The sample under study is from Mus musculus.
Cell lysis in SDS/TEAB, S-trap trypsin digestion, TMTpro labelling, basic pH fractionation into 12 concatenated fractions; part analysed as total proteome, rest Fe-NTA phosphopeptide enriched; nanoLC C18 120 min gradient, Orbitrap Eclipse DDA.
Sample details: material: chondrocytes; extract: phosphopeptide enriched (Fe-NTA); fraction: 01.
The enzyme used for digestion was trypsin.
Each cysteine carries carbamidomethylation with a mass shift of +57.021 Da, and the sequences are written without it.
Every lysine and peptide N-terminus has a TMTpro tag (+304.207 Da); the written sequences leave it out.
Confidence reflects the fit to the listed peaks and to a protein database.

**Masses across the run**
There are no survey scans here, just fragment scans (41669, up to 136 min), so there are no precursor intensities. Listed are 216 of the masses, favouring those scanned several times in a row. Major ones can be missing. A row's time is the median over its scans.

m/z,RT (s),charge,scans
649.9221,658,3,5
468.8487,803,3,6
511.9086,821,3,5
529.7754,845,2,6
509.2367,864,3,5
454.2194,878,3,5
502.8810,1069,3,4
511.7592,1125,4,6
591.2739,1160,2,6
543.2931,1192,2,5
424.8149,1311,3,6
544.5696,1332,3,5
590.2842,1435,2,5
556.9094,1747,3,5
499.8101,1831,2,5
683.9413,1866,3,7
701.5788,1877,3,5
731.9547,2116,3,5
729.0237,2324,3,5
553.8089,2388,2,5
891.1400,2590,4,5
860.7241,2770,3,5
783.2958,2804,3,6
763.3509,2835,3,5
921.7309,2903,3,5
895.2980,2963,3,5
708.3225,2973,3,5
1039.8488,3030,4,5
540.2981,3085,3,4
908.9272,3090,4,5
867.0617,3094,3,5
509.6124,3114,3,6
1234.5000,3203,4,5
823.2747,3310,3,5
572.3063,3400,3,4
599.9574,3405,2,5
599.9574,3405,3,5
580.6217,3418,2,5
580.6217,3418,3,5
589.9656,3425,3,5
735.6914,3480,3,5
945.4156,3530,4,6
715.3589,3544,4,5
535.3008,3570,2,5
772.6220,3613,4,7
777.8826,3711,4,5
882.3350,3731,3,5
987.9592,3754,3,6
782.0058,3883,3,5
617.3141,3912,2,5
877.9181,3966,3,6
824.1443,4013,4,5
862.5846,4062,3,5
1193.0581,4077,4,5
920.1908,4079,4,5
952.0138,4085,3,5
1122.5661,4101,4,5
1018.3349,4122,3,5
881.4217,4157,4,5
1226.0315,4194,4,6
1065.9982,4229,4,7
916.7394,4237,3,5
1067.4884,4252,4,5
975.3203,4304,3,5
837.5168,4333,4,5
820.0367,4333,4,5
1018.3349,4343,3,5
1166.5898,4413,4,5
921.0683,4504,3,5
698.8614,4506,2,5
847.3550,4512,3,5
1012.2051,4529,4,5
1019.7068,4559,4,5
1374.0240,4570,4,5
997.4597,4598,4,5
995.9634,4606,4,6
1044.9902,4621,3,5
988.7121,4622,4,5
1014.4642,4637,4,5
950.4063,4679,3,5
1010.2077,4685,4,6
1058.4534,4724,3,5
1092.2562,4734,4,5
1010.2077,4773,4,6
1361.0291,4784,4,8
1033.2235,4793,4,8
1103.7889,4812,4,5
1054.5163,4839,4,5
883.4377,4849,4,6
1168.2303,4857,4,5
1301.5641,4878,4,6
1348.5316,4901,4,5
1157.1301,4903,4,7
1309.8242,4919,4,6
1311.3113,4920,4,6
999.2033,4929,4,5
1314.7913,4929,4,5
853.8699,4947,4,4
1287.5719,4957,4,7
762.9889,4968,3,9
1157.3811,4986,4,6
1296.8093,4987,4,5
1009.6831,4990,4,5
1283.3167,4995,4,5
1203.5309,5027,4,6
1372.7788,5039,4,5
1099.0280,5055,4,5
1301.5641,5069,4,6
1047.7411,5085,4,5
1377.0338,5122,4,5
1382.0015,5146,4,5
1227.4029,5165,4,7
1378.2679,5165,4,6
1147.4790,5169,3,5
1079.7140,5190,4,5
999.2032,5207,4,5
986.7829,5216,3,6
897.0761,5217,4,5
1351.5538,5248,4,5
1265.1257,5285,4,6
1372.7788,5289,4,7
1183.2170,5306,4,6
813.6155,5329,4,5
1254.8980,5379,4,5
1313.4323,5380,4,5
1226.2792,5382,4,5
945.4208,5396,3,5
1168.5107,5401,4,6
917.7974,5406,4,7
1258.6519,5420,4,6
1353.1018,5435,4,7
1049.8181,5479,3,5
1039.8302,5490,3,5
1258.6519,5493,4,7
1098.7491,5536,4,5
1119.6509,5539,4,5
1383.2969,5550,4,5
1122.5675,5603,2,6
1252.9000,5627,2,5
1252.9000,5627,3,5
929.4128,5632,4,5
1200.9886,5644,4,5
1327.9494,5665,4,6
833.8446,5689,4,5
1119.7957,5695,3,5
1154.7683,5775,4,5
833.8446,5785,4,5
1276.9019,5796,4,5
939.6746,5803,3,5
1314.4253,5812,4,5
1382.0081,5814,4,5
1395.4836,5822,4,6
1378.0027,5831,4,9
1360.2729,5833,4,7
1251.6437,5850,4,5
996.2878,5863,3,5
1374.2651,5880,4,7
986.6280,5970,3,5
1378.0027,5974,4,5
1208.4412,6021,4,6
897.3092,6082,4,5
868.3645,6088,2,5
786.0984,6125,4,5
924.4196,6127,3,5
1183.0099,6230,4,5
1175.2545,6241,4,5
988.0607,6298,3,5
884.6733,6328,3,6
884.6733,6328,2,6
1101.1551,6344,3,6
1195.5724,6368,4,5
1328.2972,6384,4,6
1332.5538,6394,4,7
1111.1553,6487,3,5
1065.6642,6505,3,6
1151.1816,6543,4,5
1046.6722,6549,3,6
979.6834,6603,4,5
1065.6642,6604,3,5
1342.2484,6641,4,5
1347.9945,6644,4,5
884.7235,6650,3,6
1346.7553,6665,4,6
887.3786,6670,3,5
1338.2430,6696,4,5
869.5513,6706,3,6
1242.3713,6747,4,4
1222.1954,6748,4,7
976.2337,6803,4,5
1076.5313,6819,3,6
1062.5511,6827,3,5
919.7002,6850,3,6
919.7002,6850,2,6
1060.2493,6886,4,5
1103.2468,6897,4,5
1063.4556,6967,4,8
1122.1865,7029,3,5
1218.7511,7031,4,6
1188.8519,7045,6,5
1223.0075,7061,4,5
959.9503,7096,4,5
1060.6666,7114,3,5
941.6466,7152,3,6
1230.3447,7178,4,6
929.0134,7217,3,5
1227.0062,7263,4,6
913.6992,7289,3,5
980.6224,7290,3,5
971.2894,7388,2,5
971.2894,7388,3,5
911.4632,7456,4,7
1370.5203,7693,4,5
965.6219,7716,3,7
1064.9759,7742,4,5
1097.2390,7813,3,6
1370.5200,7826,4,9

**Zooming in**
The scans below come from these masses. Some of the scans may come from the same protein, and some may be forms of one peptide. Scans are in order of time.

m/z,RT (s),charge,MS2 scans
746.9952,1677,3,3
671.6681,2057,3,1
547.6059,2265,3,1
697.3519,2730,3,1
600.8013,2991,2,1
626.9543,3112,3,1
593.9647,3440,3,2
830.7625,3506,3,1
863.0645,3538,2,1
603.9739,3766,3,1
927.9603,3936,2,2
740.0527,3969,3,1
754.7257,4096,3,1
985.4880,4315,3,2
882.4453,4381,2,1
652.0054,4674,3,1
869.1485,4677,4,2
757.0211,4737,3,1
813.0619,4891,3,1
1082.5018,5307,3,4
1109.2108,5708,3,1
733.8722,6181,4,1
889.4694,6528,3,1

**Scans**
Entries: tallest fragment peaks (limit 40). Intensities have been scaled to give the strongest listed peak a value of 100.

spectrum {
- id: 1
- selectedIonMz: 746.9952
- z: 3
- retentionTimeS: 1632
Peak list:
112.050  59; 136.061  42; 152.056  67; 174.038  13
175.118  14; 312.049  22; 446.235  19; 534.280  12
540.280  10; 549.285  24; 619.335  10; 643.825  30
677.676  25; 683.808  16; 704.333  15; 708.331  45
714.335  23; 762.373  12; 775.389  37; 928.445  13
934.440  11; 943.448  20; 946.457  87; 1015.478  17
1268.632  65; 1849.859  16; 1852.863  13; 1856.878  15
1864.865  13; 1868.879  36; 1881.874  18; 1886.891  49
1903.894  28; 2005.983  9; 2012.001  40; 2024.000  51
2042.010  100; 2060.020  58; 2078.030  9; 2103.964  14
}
Peak annotations:
175.118 y1
446.235 y4
619.335 b3
683.808 y12++
714.335 parent-H3PO4+++
762.373 y7
775.389 b5-H3PO4
928.445 y9-H2O
946.457 y9
1015.478 y10-H3PO4
1268.632 y12-H3PO4
Matches:
1) AENSS(ph)PRS(ph)PSSQTPSSR: 85%

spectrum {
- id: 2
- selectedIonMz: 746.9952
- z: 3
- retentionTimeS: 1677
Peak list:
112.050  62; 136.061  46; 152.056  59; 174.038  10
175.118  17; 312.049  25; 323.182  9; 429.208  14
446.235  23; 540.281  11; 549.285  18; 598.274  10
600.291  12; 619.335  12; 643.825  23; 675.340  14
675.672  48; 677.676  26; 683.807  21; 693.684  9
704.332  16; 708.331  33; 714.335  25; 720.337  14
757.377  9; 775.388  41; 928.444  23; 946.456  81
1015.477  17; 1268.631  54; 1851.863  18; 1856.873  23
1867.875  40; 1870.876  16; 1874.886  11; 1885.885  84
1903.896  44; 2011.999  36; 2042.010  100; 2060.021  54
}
The same precursor as scan 1. Recurring here: that scan's b3, y1, y4, y9 and y12++.
Peak annotations:
175.118 y1
429.208 y4-NH3
446.235 y4
598.274 b8-H3PO4++
619.335 b3
675.340 y6
683.807 y12++
714.335 parent-H3PO4+++
775.388 b5-H3PO4
928.444 y9-H2O
946.456 y9
1015.477 y10-H3PO4
1268.631 y12-H3PO4
Matches:
1) AENSS(ph)PRS(ph)PSSQTPSSR: 85%

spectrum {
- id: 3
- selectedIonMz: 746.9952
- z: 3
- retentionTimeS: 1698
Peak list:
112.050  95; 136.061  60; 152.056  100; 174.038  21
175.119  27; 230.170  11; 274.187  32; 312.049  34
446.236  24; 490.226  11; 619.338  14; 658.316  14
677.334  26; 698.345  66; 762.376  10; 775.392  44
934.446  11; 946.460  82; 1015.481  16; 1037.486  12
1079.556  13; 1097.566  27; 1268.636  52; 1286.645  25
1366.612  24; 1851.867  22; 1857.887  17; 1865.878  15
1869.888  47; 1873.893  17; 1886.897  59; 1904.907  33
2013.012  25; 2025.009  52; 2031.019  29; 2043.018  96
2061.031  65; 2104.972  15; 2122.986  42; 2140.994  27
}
Same precursor as scan 1. Recurring here: that scan's b3, y1, y4, y7 and y9.
Peak annotations:
175.119 y1
446.236 y4
619.338 b3
658.316 y6-NH3
762.376 y7
775.392 b5-H3PO4
946.460 y9
1015.481 y10-H3PO4
1268.636 y12-H3PO4
1366.612 y12
Matches:
1) AENSS(ph)PRS(ph)PSSQTPSSR: 85%

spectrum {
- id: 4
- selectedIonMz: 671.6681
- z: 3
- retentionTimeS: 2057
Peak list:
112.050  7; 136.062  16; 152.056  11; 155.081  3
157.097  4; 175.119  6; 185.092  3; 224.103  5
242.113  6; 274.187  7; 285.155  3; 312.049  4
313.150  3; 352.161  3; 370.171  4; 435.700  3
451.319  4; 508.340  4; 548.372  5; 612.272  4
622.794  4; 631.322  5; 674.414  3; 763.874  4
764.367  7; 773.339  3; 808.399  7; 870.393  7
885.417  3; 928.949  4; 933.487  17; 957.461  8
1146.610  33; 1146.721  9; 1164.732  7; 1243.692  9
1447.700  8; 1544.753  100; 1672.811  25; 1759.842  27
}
Peak annotations: no ion series assigned
Matches: no peptide assigned

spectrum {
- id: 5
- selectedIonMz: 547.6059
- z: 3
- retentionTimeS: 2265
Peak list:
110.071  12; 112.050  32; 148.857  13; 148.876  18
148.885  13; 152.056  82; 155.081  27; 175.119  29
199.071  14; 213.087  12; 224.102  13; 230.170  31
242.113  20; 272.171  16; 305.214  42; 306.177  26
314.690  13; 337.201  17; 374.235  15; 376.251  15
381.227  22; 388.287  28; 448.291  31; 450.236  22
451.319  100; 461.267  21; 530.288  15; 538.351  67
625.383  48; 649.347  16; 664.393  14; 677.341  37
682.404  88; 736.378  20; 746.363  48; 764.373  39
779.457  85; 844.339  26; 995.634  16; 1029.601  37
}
Peak annotations:
155.081 internal-PG
224.102 internal-SPG-H2O
242.113 internal-SPG
305.214 cleaved tag
381.227 y5-H2O++
451.319 y1
461.267 b2-H3PO4
538.351 y2
625.383 y3
664.393 y4-H2O
677.341 b4-H3PO4
682.404 y4
764.373 b5-H3PO4
779.457 y5
844.339 b5-H2O
Matches:
1) S(ph)SSESPGSSK: 80%
2) SSS(ph)ESPGSSK: 10%
3) SS(ph)SESPGSSK: 10%
Positional isomers that this scan does not fully resolve.

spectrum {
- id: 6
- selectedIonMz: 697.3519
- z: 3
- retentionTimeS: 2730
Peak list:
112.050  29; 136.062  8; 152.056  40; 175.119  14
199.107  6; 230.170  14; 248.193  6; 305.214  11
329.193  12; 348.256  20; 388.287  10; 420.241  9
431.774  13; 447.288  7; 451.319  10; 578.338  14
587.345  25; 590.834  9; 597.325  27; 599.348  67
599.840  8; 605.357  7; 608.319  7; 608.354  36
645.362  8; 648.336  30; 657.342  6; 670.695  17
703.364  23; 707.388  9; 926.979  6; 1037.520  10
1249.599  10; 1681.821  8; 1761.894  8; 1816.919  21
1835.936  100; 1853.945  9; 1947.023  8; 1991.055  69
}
Peak annotations:
175.119 y1
305.214 cleaved tag
329.193 y3
431.774 y5++
587.345 b4-H3PO4
597.325 y8++
703.364 y10++
Matches:
1) GGVS(ph)PDSEDKTPGR: 90%

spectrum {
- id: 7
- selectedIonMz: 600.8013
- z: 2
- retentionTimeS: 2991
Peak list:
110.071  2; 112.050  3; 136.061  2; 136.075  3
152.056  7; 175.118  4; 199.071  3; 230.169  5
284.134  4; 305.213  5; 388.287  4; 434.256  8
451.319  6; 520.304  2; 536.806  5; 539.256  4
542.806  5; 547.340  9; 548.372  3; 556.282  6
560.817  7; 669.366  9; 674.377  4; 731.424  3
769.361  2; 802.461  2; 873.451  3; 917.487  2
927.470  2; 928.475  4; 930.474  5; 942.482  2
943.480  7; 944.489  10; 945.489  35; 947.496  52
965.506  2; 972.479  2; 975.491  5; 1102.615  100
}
Peak annotations:
175.118 y1
305.213 cleaved tag
434.256 b1
547.340 b2
556.282 y6-H3PO4
669.366 y7-H3PO4
731.424 b4
802.461 b5
Matches:
1) ELPSAGS(ph)R: 90%

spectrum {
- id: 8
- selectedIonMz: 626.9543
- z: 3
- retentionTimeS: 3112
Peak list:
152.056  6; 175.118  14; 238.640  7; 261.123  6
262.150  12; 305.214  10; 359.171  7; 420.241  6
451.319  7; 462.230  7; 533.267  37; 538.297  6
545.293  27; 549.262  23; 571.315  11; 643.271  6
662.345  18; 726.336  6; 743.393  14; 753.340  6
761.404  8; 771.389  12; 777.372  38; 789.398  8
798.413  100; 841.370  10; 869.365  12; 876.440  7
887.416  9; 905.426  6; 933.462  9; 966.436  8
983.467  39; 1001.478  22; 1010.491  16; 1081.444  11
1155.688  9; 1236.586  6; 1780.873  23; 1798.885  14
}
Peak annotations:
175.118 y1
262.150 y2
305.214 cleaved tag
462.230 y4
549.262 y5
662.345 y6
777.372 y7
876.440 y8
905.426 b7-H3PO4
933.462 y9
Matches:
1) SS(ph)QGDSGVDLSAESR: 35%
2) SSQGDS(ph)GVDLSAESR: 30%
3) S(ph)SQGDSGVDLSAESR: 25%
Positional isomers that this scan does not fully resolve.

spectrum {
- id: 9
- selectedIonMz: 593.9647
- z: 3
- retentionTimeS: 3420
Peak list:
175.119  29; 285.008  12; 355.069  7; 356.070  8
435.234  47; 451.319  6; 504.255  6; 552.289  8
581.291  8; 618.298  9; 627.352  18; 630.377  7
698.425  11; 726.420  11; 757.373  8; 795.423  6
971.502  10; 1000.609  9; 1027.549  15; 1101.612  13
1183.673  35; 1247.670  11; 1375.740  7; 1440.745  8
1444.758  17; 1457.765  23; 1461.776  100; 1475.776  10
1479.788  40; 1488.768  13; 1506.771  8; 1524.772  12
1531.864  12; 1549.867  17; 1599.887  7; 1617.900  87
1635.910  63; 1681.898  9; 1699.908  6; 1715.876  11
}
Peak annotations:
175.119 y1
435.234 y3
504.255 y4-H3PO4
581.291 b2
618.298 y5-H3PO4
630.377 b3-CH4SO
795.423 b4
1000.609 b6-CH4SO
1101.612 y9-H3PO4
1247.670 b8-H3PO4
Matches:
1) M(ox)EITIRNS(ph)PYR: 99%

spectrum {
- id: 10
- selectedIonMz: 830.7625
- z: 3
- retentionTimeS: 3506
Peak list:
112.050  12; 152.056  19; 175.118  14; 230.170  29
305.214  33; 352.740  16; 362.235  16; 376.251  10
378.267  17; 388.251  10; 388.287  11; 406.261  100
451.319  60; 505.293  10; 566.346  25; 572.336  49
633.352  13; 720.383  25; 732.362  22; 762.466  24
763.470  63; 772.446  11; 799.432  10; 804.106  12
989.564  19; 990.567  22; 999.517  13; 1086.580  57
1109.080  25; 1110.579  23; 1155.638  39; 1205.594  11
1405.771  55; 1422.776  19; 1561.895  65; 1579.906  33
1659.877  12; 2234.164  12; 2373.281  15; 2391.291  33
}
Peak annotations:
175.118 y1
305.214 cleaved tag
352.740 y3++
376.251 b1
505.293 b2
633.352 b3
720.383 b4
799.432 b5-H2O
1205.594 b9
Matches:
1) AEQSPVSSDVEVSS(ph)PKR: 65%
2) AEQSPVSSDVEVS(ph)SPKR: 20%
Positional isomers that this scan does not fully resolve.

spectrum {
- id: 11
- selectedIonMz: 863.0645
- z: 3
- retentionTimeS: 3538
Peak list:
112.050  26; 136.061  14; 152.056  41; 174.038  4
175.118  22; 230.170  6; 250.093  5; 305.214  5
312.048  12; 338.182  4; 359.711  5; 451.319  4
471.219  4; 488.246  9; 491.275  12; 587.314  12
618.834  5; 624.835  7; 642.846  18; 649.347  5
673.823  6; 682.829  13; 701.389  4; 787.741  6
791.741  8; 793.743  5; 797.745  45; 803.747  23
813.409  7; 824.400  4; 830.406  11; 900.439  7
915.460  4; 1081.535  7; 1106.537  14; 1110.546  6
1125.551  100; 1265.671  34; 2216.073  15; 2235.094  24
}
Peak annotations:
175.118 y1
305.214 cleaved tag
359.711 b4-H3PO4++
471.219 y4-NH3
488.246 y4
587.314 y5
682.829 b10-H3PO4++
813.409 y7
830.406 parent-H3PO4+++
900.439 y8
915.460 y17-H3PO4++
1125.551 y10
Matches:
1) S(ph)STRPPS(ph)VADPQSPEVPTDR: 40%
2) SS(ph)TRPPS(ph)VADPQSPEVPTDR: 25%
3) SST(ph)RPPS(ph)VADPQSPEVPTDR: 20%
Positional isomers that this scan does not fully resolve.

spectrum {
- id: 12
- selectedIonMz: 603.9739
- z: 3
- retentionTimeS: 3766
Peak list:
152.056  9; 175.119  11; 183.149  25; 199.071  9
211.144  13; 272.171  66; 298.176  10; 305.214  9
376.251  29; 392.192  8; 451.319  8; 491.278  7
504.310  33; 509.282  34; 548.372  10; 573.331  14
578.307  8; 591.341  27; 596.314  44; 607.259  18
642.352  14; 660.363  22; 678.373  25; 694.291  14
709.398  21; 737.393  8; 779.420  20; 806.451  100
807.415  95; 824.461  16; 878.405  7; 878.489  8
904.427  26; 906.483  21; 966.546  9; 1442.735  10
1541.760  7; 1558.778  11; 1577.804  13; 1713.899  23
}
Peak annotations:
175.119 y1
183.149 internal-PL-CO
211.144 internal-PL
272.171 y2
298.176 internal-PLS
305.214 cleaved tag
376.251 b1
504.310 b2
509.282 y5-H3PO4
573.331 b3-H2O
591.341 b3
596.314 y6-H3PO4
607.259 y5
660.363 b4-H2O
678.373 b4
694.291 y6
709.398 y7-H3PO4
779.420 a5
806.451 y8-H3PO4
807.415 b5
878.489 a6
904.427 y8
906.483 b6
Matches:
1) AQSSEVPLSPAS(ph)PR: 99%

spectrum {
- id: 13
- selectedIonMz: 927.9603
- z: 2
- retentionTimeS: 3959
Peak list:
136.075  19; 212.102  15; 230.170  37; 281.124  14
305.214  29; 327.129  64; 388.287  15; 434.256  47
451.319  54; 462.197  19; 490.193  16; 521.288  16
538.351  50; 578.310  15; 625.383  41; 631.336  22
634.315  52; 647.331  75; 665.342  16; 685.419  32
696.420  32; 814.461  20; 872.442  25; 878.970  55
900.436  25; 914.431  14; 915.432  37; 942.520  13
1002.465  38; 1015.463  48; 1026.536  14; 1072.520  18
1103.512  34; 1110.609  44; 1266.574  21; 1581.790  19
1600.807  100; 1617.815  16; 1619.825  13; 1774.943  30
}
Peak annotations:
305.214 cleaved tag
434.256 b1
451.319 y1
521.288 b2
538.351 y2
578.310 b3
647.331 b4-H3PO4
685.419 y3
814.461 y4
878.970 parent-H3PO4++
942.520 y5
1072.520 b8-H3PO4
1110.609 y7
Matches:
1) ESGS(ph)PAQEFSK: 99%

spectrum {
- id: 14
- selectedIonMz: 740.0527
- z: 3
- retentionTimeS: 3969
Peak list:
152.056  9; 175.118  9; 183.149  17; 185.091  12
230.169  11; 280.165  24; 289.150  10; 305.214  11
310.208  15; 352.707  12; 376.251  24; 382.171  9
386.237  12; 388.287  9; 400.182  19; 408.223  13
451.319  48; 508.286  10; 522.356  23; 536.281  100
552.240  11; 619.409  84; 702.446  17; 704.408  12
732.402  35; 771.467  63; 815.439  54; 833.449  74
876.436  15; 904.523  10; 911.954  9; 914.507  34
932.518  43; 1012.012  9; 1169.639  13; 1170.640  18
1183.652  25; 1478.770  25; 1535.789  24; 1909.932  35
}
Peak annotations:
185.091 internal-PS
305.214 cleaved tag
310.208 y3++
376.251 b1
400.182 internal-PSSQ
451.319 y1
508.286 a2
522.356 y2
536.281 b2
619.409 y3
702.446 y4-H3PO4
704.408 a4
732.402 b4
815.439 b5-H2O
833.449 b5
904.523 a6
914.507 b6-H2O
932.518 b6
Matches:
1) ACPVTVPSSQST(ph)PAK: 85%
2) ACPVTVPSSQS(ph)TPAK: 10%
Positional isomers that this scan does not fully resolve.

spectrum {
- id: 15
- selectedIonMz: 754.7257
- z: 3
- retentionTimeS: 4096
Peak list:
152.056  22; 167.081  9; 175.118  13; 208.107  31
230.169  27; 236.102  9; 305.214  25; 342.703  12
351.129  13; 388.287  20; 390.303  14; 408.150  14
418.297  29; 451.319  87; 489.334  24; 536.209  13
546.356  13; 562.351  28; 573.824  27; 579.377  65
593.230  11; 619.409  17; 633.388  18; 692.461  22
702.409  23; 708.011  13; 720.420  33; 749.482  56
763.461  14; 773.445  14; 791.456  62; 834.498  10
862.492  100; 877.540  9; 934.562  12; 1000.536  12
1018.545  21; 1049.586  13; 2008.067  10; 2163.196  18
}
Peak annotations:
305.214 cleaved tag
390.303 a1
418.297 b1
451.319 y1
489.334 b2
546.356 b3
562.351 y2-NH3
573.824 y8++
579.377 y2
633.388 b4
692.461 y3
702.409 b5-H2O
720.420 b5
749.482 y4
763.461 a6
773.445 b6-H2O
791.456 b6
834.498 a7
862.492 b7
877.540 y5
934.562 y6
1018.545 b9-H3PO4
1049.586 y7
Matches:
1) LAGSSAASS(ph)PN(deam)GQGLQK: 90%

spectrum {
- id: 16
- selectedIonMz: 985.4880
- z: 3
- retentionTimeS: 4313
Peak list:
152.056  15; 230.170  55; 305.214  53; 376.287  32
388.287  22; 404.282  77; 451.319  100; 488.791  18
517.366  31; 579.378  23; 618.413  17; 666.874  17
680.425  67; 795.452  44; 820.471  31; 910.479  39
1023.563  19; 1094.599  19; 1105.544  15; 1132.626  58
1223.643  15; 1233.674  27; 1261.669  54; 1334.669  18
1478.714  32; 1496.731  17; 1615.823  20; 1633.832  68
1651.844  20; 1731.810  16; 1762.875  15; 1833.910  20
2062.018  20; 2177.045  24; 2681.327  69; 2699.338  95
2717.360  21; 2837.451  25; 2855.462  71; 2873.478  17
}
Peak annotations:
305.214 cleaved tag
376.287 a1
404.282 b1
451.319 y1
488.791 b6++
517.366 b2
579.378 y2
618.413 b3
680.425 y3
795.452 y4
820.471 b5
910.479 y5
1023.563 y6
1094.599 y7
1132.626 b8-H3PO4
1223.643 y8
1261.669 b9-H3PO4
1478.714 y11-H2O
1496.731 y11
1633.832 b13-H3PO4
1731.810 b13
1762.875 b14-H3PO4
1833.910 b15-H3PO4
2062.018 b17-H3PO4
2177.045 b18-H3PO4
Matches:
1) VITSDRSS(ph)EVGTDEALDDTQK: 50%
2) VITSDRS(ph)SEVGTDEALDDTQK: 45%
Positional isomers that this scan does not fully resolve.

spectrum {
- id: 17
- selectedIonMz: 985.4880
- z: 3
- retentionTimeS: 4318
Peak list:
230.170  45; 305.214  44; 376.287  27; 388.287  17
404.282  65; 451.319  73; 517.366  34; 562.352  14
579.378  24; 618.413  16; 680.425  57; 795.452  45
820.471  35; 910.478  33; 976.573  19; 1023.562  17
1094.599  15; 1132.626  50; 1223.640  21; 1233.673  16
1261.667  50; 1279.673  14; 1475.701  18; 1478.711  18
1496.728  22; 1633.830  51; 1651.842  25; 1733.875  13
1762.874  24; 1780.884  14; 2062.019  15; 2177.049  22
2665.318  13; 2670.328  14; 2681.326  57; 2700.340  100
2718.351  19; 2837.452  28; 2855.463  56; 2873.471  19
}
Peak annotations:
305.214 cleaved tag
376.287 a1
404.282 b1
451.319 y1
517.366 b2
562.352 y2-NH3
579.378 y2
618.413 b3
680.425 y3
795.452 y4
820.471 b5
910.478 y5
976.573 b6
1023.562 y6
1094.599 y7
1132.626 b8-H2O
1223.640 y8
1261.667 b9-H2O
1279.673 b9
1633.830 b13-H3PO4
1762.874 b14-H3PO4
2062.019 b17-H3PO4
2177.049 b18-H3PO4
Matches:
1) VITSDRSSEVGT(ph)DEALDDTQK: 40%
2) VITSDRSS(ph)EVGTDEALDDTQK: 30%
3) VITSDRS(ph)SEVGTDEALDDTQK: 25%
Positional isomers that this scan does not fully resolve.

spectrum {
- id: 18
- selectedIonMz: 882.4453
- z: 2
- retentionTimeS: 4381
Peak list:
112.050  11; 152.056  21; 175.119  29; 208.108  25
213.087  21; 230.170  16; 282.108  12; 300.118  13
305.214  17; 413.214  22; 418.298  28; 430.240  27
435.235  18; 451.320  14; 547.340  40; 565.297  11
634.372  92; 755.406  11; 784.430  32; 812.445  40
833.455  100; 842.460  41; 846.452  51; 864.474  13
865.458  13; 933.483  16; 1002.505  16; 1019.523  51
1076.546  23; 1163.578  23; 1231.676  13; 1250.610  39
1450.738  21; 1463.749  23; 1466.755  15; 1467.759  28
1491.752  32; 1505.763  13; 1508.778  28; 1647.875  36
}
Relative to scan 9, this peptide measures about 16.00 Da lighter. Shared peaks include that scan's y1 and y3. Shifted by that mass: that scan's b2 to 565.297.
Peak annotations:
175.119 y1
305.214 cleaved tag
435.235 y3
565.297 b2
833.455 parent-H3PO4++
1231.676 b8-H3PO4
Matches:
1) MEITIRNS(ph)PYR: 75%
2) MEIT(ph)IRNSPYR: 10%
Positional isomers that this scan does not fully resolve.

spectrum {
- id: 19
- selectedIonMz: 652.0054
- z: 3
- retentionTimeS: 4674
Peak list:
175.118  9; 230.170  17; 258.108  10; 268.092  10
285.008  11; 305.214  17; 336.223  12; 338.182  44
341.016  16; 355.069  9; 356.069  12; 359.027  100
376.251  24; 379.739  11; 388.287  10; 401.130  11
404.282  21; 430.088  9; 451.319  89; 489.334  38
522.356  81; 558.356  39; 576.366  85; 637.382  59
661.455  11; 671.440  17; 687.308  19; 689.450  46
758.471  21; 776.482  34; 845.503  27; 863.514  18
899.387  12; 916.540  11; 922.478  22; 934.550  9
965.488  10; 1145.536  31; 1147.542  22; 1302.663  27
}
Peak annotations:
305.214 cleaved tag
376.251 b1
451.319 y1
489.334 b2
522.356 y2
558.356 b3-H2O
576.366 b3
637.382 y3
661.455 a4
671.440 b4-H2O
689.450 b4
758.471 b5-H2O
776.482 b5
845.503 b6-H2O
863.514 b6
916.540 b7-H2O
922.478 y6-H3PO4
934.550 b7
Matches:
1) ALSLSSADS(ph)TDAK: 85%
2) ALSLSSADST(ph)DAK: 15%
Positional isomers that this scan does not fully resolve.

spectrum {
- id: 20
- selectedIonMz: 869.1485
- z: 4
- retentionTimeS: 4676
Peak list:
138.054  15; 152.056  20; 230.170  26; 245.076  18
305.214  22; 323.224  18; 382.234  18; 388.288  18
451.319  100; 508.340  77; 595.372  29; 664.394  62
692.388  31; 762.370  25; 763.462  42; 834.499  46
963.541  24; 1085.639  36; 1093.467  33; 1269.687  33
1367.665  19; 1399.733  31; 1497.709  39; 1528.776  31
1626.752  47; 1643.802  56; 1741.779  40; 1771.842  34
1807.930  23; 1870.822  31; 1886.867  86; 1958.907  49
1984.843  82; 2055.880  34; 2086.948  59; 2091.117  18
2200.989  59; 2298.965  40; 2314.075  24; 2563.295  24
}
Peak annotations:
245.076 internal-DE
305.214 cleaved tag
382.234 y5-H3PO4++
451.319 y1
508.340 y2
595.372 y3
664.394 y4-H3PO4
762.370 y4
763.462 y5-H3PO4
834.499 y6-H3PO4
963.541 y7-H3PO4
1093.467 b13++
1399.733 b7-H3PO4
1497.709 b7
1528.776 b8-H3PO4
1626.752 b8
1643.802 b9-H3PO4
1741.779 b9
1870.822 b10
1958.907 b12-H3PO4
Matches:
1) SKFDS(ph)DEEDEDAENLEAVS(ph)SGK: 70%
2) S(ph)KFDSDEEDEDAENLEAVS(ph)SGK: 30%
Positional isomers that this scan does not fully resolve.

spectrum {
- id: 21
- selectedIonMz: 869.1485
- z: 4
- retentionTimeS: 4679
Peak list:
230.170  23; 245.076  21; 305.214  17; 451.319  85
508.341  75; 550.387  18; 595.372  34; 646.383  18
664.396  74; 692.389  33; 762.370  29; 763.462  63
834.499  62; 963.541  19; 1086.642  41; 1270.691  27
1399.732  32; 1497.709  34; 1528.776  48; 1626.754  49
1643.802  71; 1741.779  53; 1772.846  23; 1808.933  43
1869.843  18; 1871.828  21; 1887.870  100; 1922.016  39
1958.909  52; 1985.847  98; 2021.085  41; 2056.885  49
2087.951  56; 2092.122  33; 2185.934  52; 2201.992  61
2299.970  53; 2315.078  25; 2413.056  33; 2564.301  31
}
Peak annotations:
245.076 internal-DE
305.214 cleaved tag
451.319 y1
508.341 y2
595.372 y3
664.396 y4-H3PO4
762.370 y4
763.462 y5-H3PO4
834.499 y6-H3PO4
963.541 y7-H3PO4
1086.642 b4
1270.691 b6-H3PO4
1399.732 b7-H3PO4
1497.709 b7
1528.776 b8-H3PO4
1626.754 b8
1643.802 b9-H3PO4
1741.779 b9
1772.846 b10-H3PO4
1887.870 b11-H3PO4
1958.909 b12-H3PO4
1985.847 b11
2056.885 b12
2087.951 b13-H3PO4
2185.934 b13
2201.992 b14-H3PO4
2299.970 b14
2315.078 b15-H3PO4
2413.056 b15
Matches:
1) SKFDS(ph)DEEDEDAENLEAVS(ph)SGK: 85%
2) S(ph)KFDSDEEDEDAENLEAVS(ph)SGK: 10%
Positional isomers that this scan does not fully resolve.

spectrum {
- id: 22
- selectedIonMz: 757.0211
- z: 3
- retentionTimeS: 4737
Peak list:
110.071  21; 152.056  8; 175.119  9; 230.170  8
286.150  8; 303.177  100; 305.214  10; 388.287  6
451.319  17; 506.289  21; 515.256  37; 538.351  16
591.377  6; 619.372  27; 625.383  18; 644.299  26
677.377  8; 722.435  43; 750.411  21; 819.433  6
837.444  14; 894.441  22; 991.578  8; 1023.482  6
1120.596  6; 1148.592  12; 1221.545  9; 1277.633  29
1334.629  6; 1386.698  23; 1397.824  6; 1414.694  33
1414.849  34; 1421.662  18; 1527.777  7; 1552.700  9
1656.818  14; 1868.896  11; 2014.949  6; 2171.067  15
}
Peak annotations:
110.071 immonium H
175.119 y1
286.150 y2-NH3
303.177 y2
305.214 cleaved tag
506.289 b2
515.256 y4
591.377 a3
619.372 b3
644.299 y5
750.411 b4
819.433 b5-H2O
837.444 b5
894.441 y7
1023.482 y8
1148.592 b8-H3PO4
1221.545 y10-H3PO4
1277.633 b9-H3PO4
1334.629 y11-H3PO4
1414.694 b10-H3PO4
1421.662 y12-H3PO4
1527.777 b11-H3PO4
1552.700 y13-H3PO4
1656.818 b12-H3PO4
1868.896 b14-H3PO4
Matches:
1) NSLMSLS(ph)EEHLEPDQR: 99%

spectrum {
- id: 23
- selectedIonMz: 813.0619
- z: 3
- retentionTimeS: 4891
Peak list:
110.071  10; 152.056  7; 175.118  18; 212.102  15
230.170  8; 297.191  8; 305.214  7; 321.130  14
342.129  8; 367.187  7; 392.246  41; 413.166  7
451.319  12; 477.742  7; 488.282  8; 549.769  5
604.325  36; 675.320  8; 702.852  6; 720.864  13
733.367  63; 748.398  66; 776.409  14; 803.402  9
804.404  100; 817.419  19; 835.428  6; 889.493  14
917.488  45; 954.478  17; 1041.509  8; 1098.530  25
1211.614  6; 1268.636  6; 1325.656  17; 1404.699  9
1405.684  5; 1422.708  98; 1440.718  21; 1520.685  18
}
Peak annotations:
110.071 immonium H
175.118 y1
212.102 internal-PGG
305.214 cleaved tag
342.129 internal-PDE
392.246 b1
413.166 internal-PDEA
477.742 y8-H3PO4++
488.282 y4
549.769 y10-H3PO4++
604.325 b3
733.367 b4
748.398 y6
776.409 a5
804.404 b5
817.419 y7-H3PO4
889.493 a6
917.488 b6
954.478 y8-H3PO4
1041.509 y9-H3PO4
1098.530 y10-H3PO4
1211.614 y11-H3PO4
1268.636 y12-H3PO4
1325.656 y13-H3PO4
1422.708 y14-H3PO4
1520.685 y14
Matches:
1) SPDEALPGGLGSHS(ph)PYALER: 98%

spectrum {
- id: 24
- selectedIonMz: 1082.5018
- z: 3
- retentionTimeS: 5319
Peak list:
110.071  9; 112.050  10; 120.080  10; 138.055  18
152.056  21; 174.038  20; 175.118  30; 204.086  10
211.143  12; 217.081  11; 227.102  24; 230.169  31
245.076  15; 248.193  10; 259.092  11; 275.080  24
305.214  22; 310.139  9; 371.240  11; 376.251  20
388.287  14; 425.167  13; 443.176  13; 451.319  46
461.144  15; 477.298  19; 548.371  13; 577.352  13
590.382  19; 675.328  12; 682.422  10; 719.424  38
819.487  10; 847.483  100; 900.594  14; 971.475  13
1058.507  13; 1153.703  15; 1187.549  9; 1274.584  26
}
Peak annotations:
175.118 y1
305.214 cleaved tag
376.251 b1
443.176 internal-PETD
477.298 b2
590.382 b3
675.328 y5
719.424 b4
819.487 a5
847.483 b5
971.475 y8-H3PO4
1058.507 y9-H3PO4
1187.549 y10-H3PO4
1274.584 y11-H3PO4
Matches:
1) ATLEQPETDEVEQVSESNS(ph)IEELER: 85%
2) ATLEQPETDEVEQVSES(ph)NSIEELER: 5%
Positional isomers that this scan does not fully resolve.

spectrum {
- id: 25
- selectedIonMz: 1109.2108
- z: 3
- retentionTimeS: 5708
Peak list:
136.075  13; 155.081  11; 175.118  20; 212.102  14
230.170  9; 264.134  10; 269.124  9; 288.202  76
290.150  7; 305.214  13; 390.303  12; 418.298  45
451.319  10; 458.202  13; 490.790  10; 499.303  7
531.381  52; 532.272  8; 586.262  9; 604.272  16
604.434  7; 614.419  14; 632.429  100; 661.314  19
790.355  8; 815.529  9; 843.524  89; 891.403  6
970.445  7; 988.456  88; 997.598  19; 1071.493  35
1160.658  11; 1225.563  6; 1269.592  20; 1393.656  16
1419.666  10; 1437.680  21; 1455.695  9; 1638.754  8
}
Peak annotations:
136.075 immonium Y
155.081 internal-PG
175.118 y1
212.102 internal-PN
269.124 internal-NPG
288.202 y2
305.214 cleaved tag
390.303 a1
418.298 b1
531.381 b2
532.272 y4
586.262 internal-PNPGYG
604.272 internal-PGYGTQ
604.434 a3
614.419 b3-H2O
632.429 b3
661.314 y5
790.355 y6
815.529 a5
843.524 b5
891.403 y7
970.445 y8-H2O
988.456 y8
997.598 b7
1071.493 y9-H3PO4
1160.658 b8
1269.592 y11-H3PO4
1437.680 y13-H3PO4
Matches:
1) LLTPNPGYGTQVGTSPAPTT(ph)PTEEEDLR: 90%

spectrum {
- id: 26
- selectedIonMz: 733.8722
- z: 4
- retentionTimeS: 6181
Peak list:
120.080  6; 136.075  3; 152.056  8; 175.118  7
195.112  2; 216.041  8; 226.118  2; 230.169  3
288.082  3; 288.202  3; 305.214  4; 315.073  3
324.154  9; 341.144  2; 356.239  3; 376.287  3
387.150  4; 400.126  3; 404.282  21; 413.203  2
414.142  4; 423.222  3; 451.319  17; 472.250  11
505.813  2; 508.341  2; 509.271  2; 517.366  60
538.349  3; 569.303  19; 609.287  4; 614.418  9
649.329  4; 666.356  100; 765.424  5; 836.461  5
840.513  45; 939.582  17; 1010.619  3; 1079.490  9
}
Peak annotations:
136.075 immonium Y
175.118 y1
195.112 internal-PP
216.041 immonium Y(ph)
288.082 internal-DDG
305.214 cleaved tag
315.073 internal-Y(ph)A
324.154 internal-PPE
376.287 a1
387.150 internal-VDDG
400.126 internal-GVY(ph)
404.282 b1
414.142 internal-VY(ph)A
423.222 internal-PPEV
472.250 y4
517.366 b2
569.303 y5
609.287 y11-H2O++
614.418 b3
649.329 y6-NH3
666.356 y6
765.424 y7
836.461 y8
840.513 b5
939.582 b6
1010.619 b7
1079.490 y9
Matches:
1) VLPPEVADGSVVDDGVY(ph)AVPPPAER: 95%

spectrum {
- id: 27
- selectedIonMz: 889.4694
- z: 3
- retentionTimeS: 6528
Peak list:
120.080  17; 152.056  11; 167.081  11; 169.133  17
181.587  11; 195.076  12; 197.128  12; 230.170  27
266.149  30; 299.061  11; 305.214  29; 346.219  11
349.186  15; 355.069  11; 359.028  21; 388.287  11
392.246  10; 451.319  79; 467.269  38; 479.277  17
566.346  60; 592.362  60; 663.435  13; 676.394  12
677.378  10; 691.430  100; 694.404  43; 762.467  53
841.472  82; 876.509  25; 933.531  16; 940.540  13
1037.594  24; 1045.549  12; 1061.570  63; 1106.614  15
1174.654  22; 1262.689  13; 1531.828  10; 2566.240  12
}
Peak annotations:
120.080 immonium F
169.133 internal-PV-CO
197.128 internal-PV
305.214 cleaved tag
392.246 b1
451.319 y1
479.277 b2
566.346 y2
592.362 b3
663.435 a4
676.394 y3-H2O
677.378 y3-NH3
691.430 b4
694.404 y3
762.467 b5
841.472 y4
876.509 b6
933.531 b7
940.540 y5
1037.594 y6
1045.549 b8-NH3
1106.614 y7-H3PO4
1262.689 b10
1531.828 b13-H3PO4
Matches:
1) SSLVANGELSSLS(ph)PVFQDK: 95%

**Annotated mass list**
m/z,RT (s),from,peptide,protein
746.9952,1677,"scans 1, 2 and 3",AENSS(ph)PRS(ph)PSSQTPSSR,Dtl
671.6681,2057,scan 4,unassigned,-
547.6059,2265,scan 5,S(ph)SSESPGSSK (site uncertain),Pnisr
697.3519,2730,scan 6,GGVS(ph)PDSEDKTPGR,Wbp1l
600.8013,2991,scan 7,ELPSAGS(ph)R,Dnm1l
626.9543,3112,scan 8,SS(ph)QGDSGVDLSAESR (site uncertain),Prrc2b
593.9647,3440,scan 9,M(ox)EITIRNS(ph)PYR,Cdk11b
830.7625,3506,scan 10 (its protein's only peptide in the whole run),AEQSPVSSDVEVSS(ph)PKR (site uncertain),Znf423 (rests on one peptide)
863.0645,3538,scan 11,S(ph)STRPPS(ph)VADPQSPEVPTDR (site uncertain),Wbp1l
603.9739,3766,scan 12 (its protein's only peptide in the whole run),AQSSEVPLSPAS(ph)PR,Wnk3 (rests on one peptide)
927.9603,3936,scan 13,ESGS(ph)PAQEFSK,Prrc2b
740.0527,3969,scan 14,ACPVTVPSSQST(ph)PAK (site uncertain),Dtl
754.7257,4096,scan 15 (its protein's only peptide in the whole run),LAGSSAASS(ph)PN(deam)GQGLQK,Znf423 (rests on one peptide)
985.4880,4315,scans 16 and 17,VITSDRSS(ph)EVGTDEALDDTQK (site uncertain),Slk
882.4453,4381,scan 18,MEITIRNS(ph)PYR (site uncertain),Cdk11b
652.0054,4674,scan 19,ALSLSSADS(ph)TDAK (site uncertain),Prrc2b
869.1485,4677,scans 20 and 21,SKFDS(ph)DEEDEDAENLEAVS(ph)SGK (site uncertain),Pnisr
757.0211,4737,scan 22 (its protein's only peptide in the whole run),NSLMSLS(ph)EEHLEPDQR,Akap13 (rests on one peptide)
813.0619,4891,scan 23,SPDEALPGGLGSHS(ph)PYALER,Prrc2b
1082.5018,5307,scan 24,ATLEQPETDEVEQVSESNS(ph)IEELER (site uncertain),Slk
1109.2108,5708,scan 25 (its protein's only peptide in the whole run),LLTPNPGYGTQVGTSPAPTT(ph)PTEEEDLR,Mcoln1 (rests on one peptide)
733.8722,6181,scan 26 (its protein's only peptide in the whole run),VLPPEVADGSVVDDGVY(ph)AVPPPAER,Bcar1 (rests on one peptide)
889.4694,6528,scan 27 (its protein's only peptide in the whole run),SSLVANGELSSLS(ph)PVFQDK,Chfr (rests on one peptide)

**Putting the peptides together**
- Scans 1, 2, 3 and 14: 2 peptides of Denticleless protein homolog (Dtl, Q3TLR7). These scans cover residues 417-431 and 671-687 of its 729 residues.
- Scans 5, 20 and 21: 2 peptides of Arginine/serine-rich protein PNISR (Pnisr, A2AJT4). These scans cover residues 286-307 and 760-769 of its 805 residues.
- Scans 6 and 11: 2 peptides of WW domain binding protein 1-like (Wbp1l, Q8BGW2). These scans cover residues 171-190 and 235-248 of its 348 residues.
- Scans 8, 13, 19 and 23: 4 peptides of Protein PRRC2B (Prrc2b, Q7TPM1). These scans cover residues 413-425, 618-628, 793-812 and 982-996 of its 1486 residues.
- Scans 10 and 15: 2 peptides of Zinc finger protein 423 (Znf423, Q80TS5). These scans cover residues 609-625 and 1054-1070 of its 1292 residues.
- Scans 16, 17 and 24: 2 peptides of STE20-like serine/threonine-protein kinase (Slk, O54988). These scans cover residues 536-556 and 629-653 of its 1233 residues.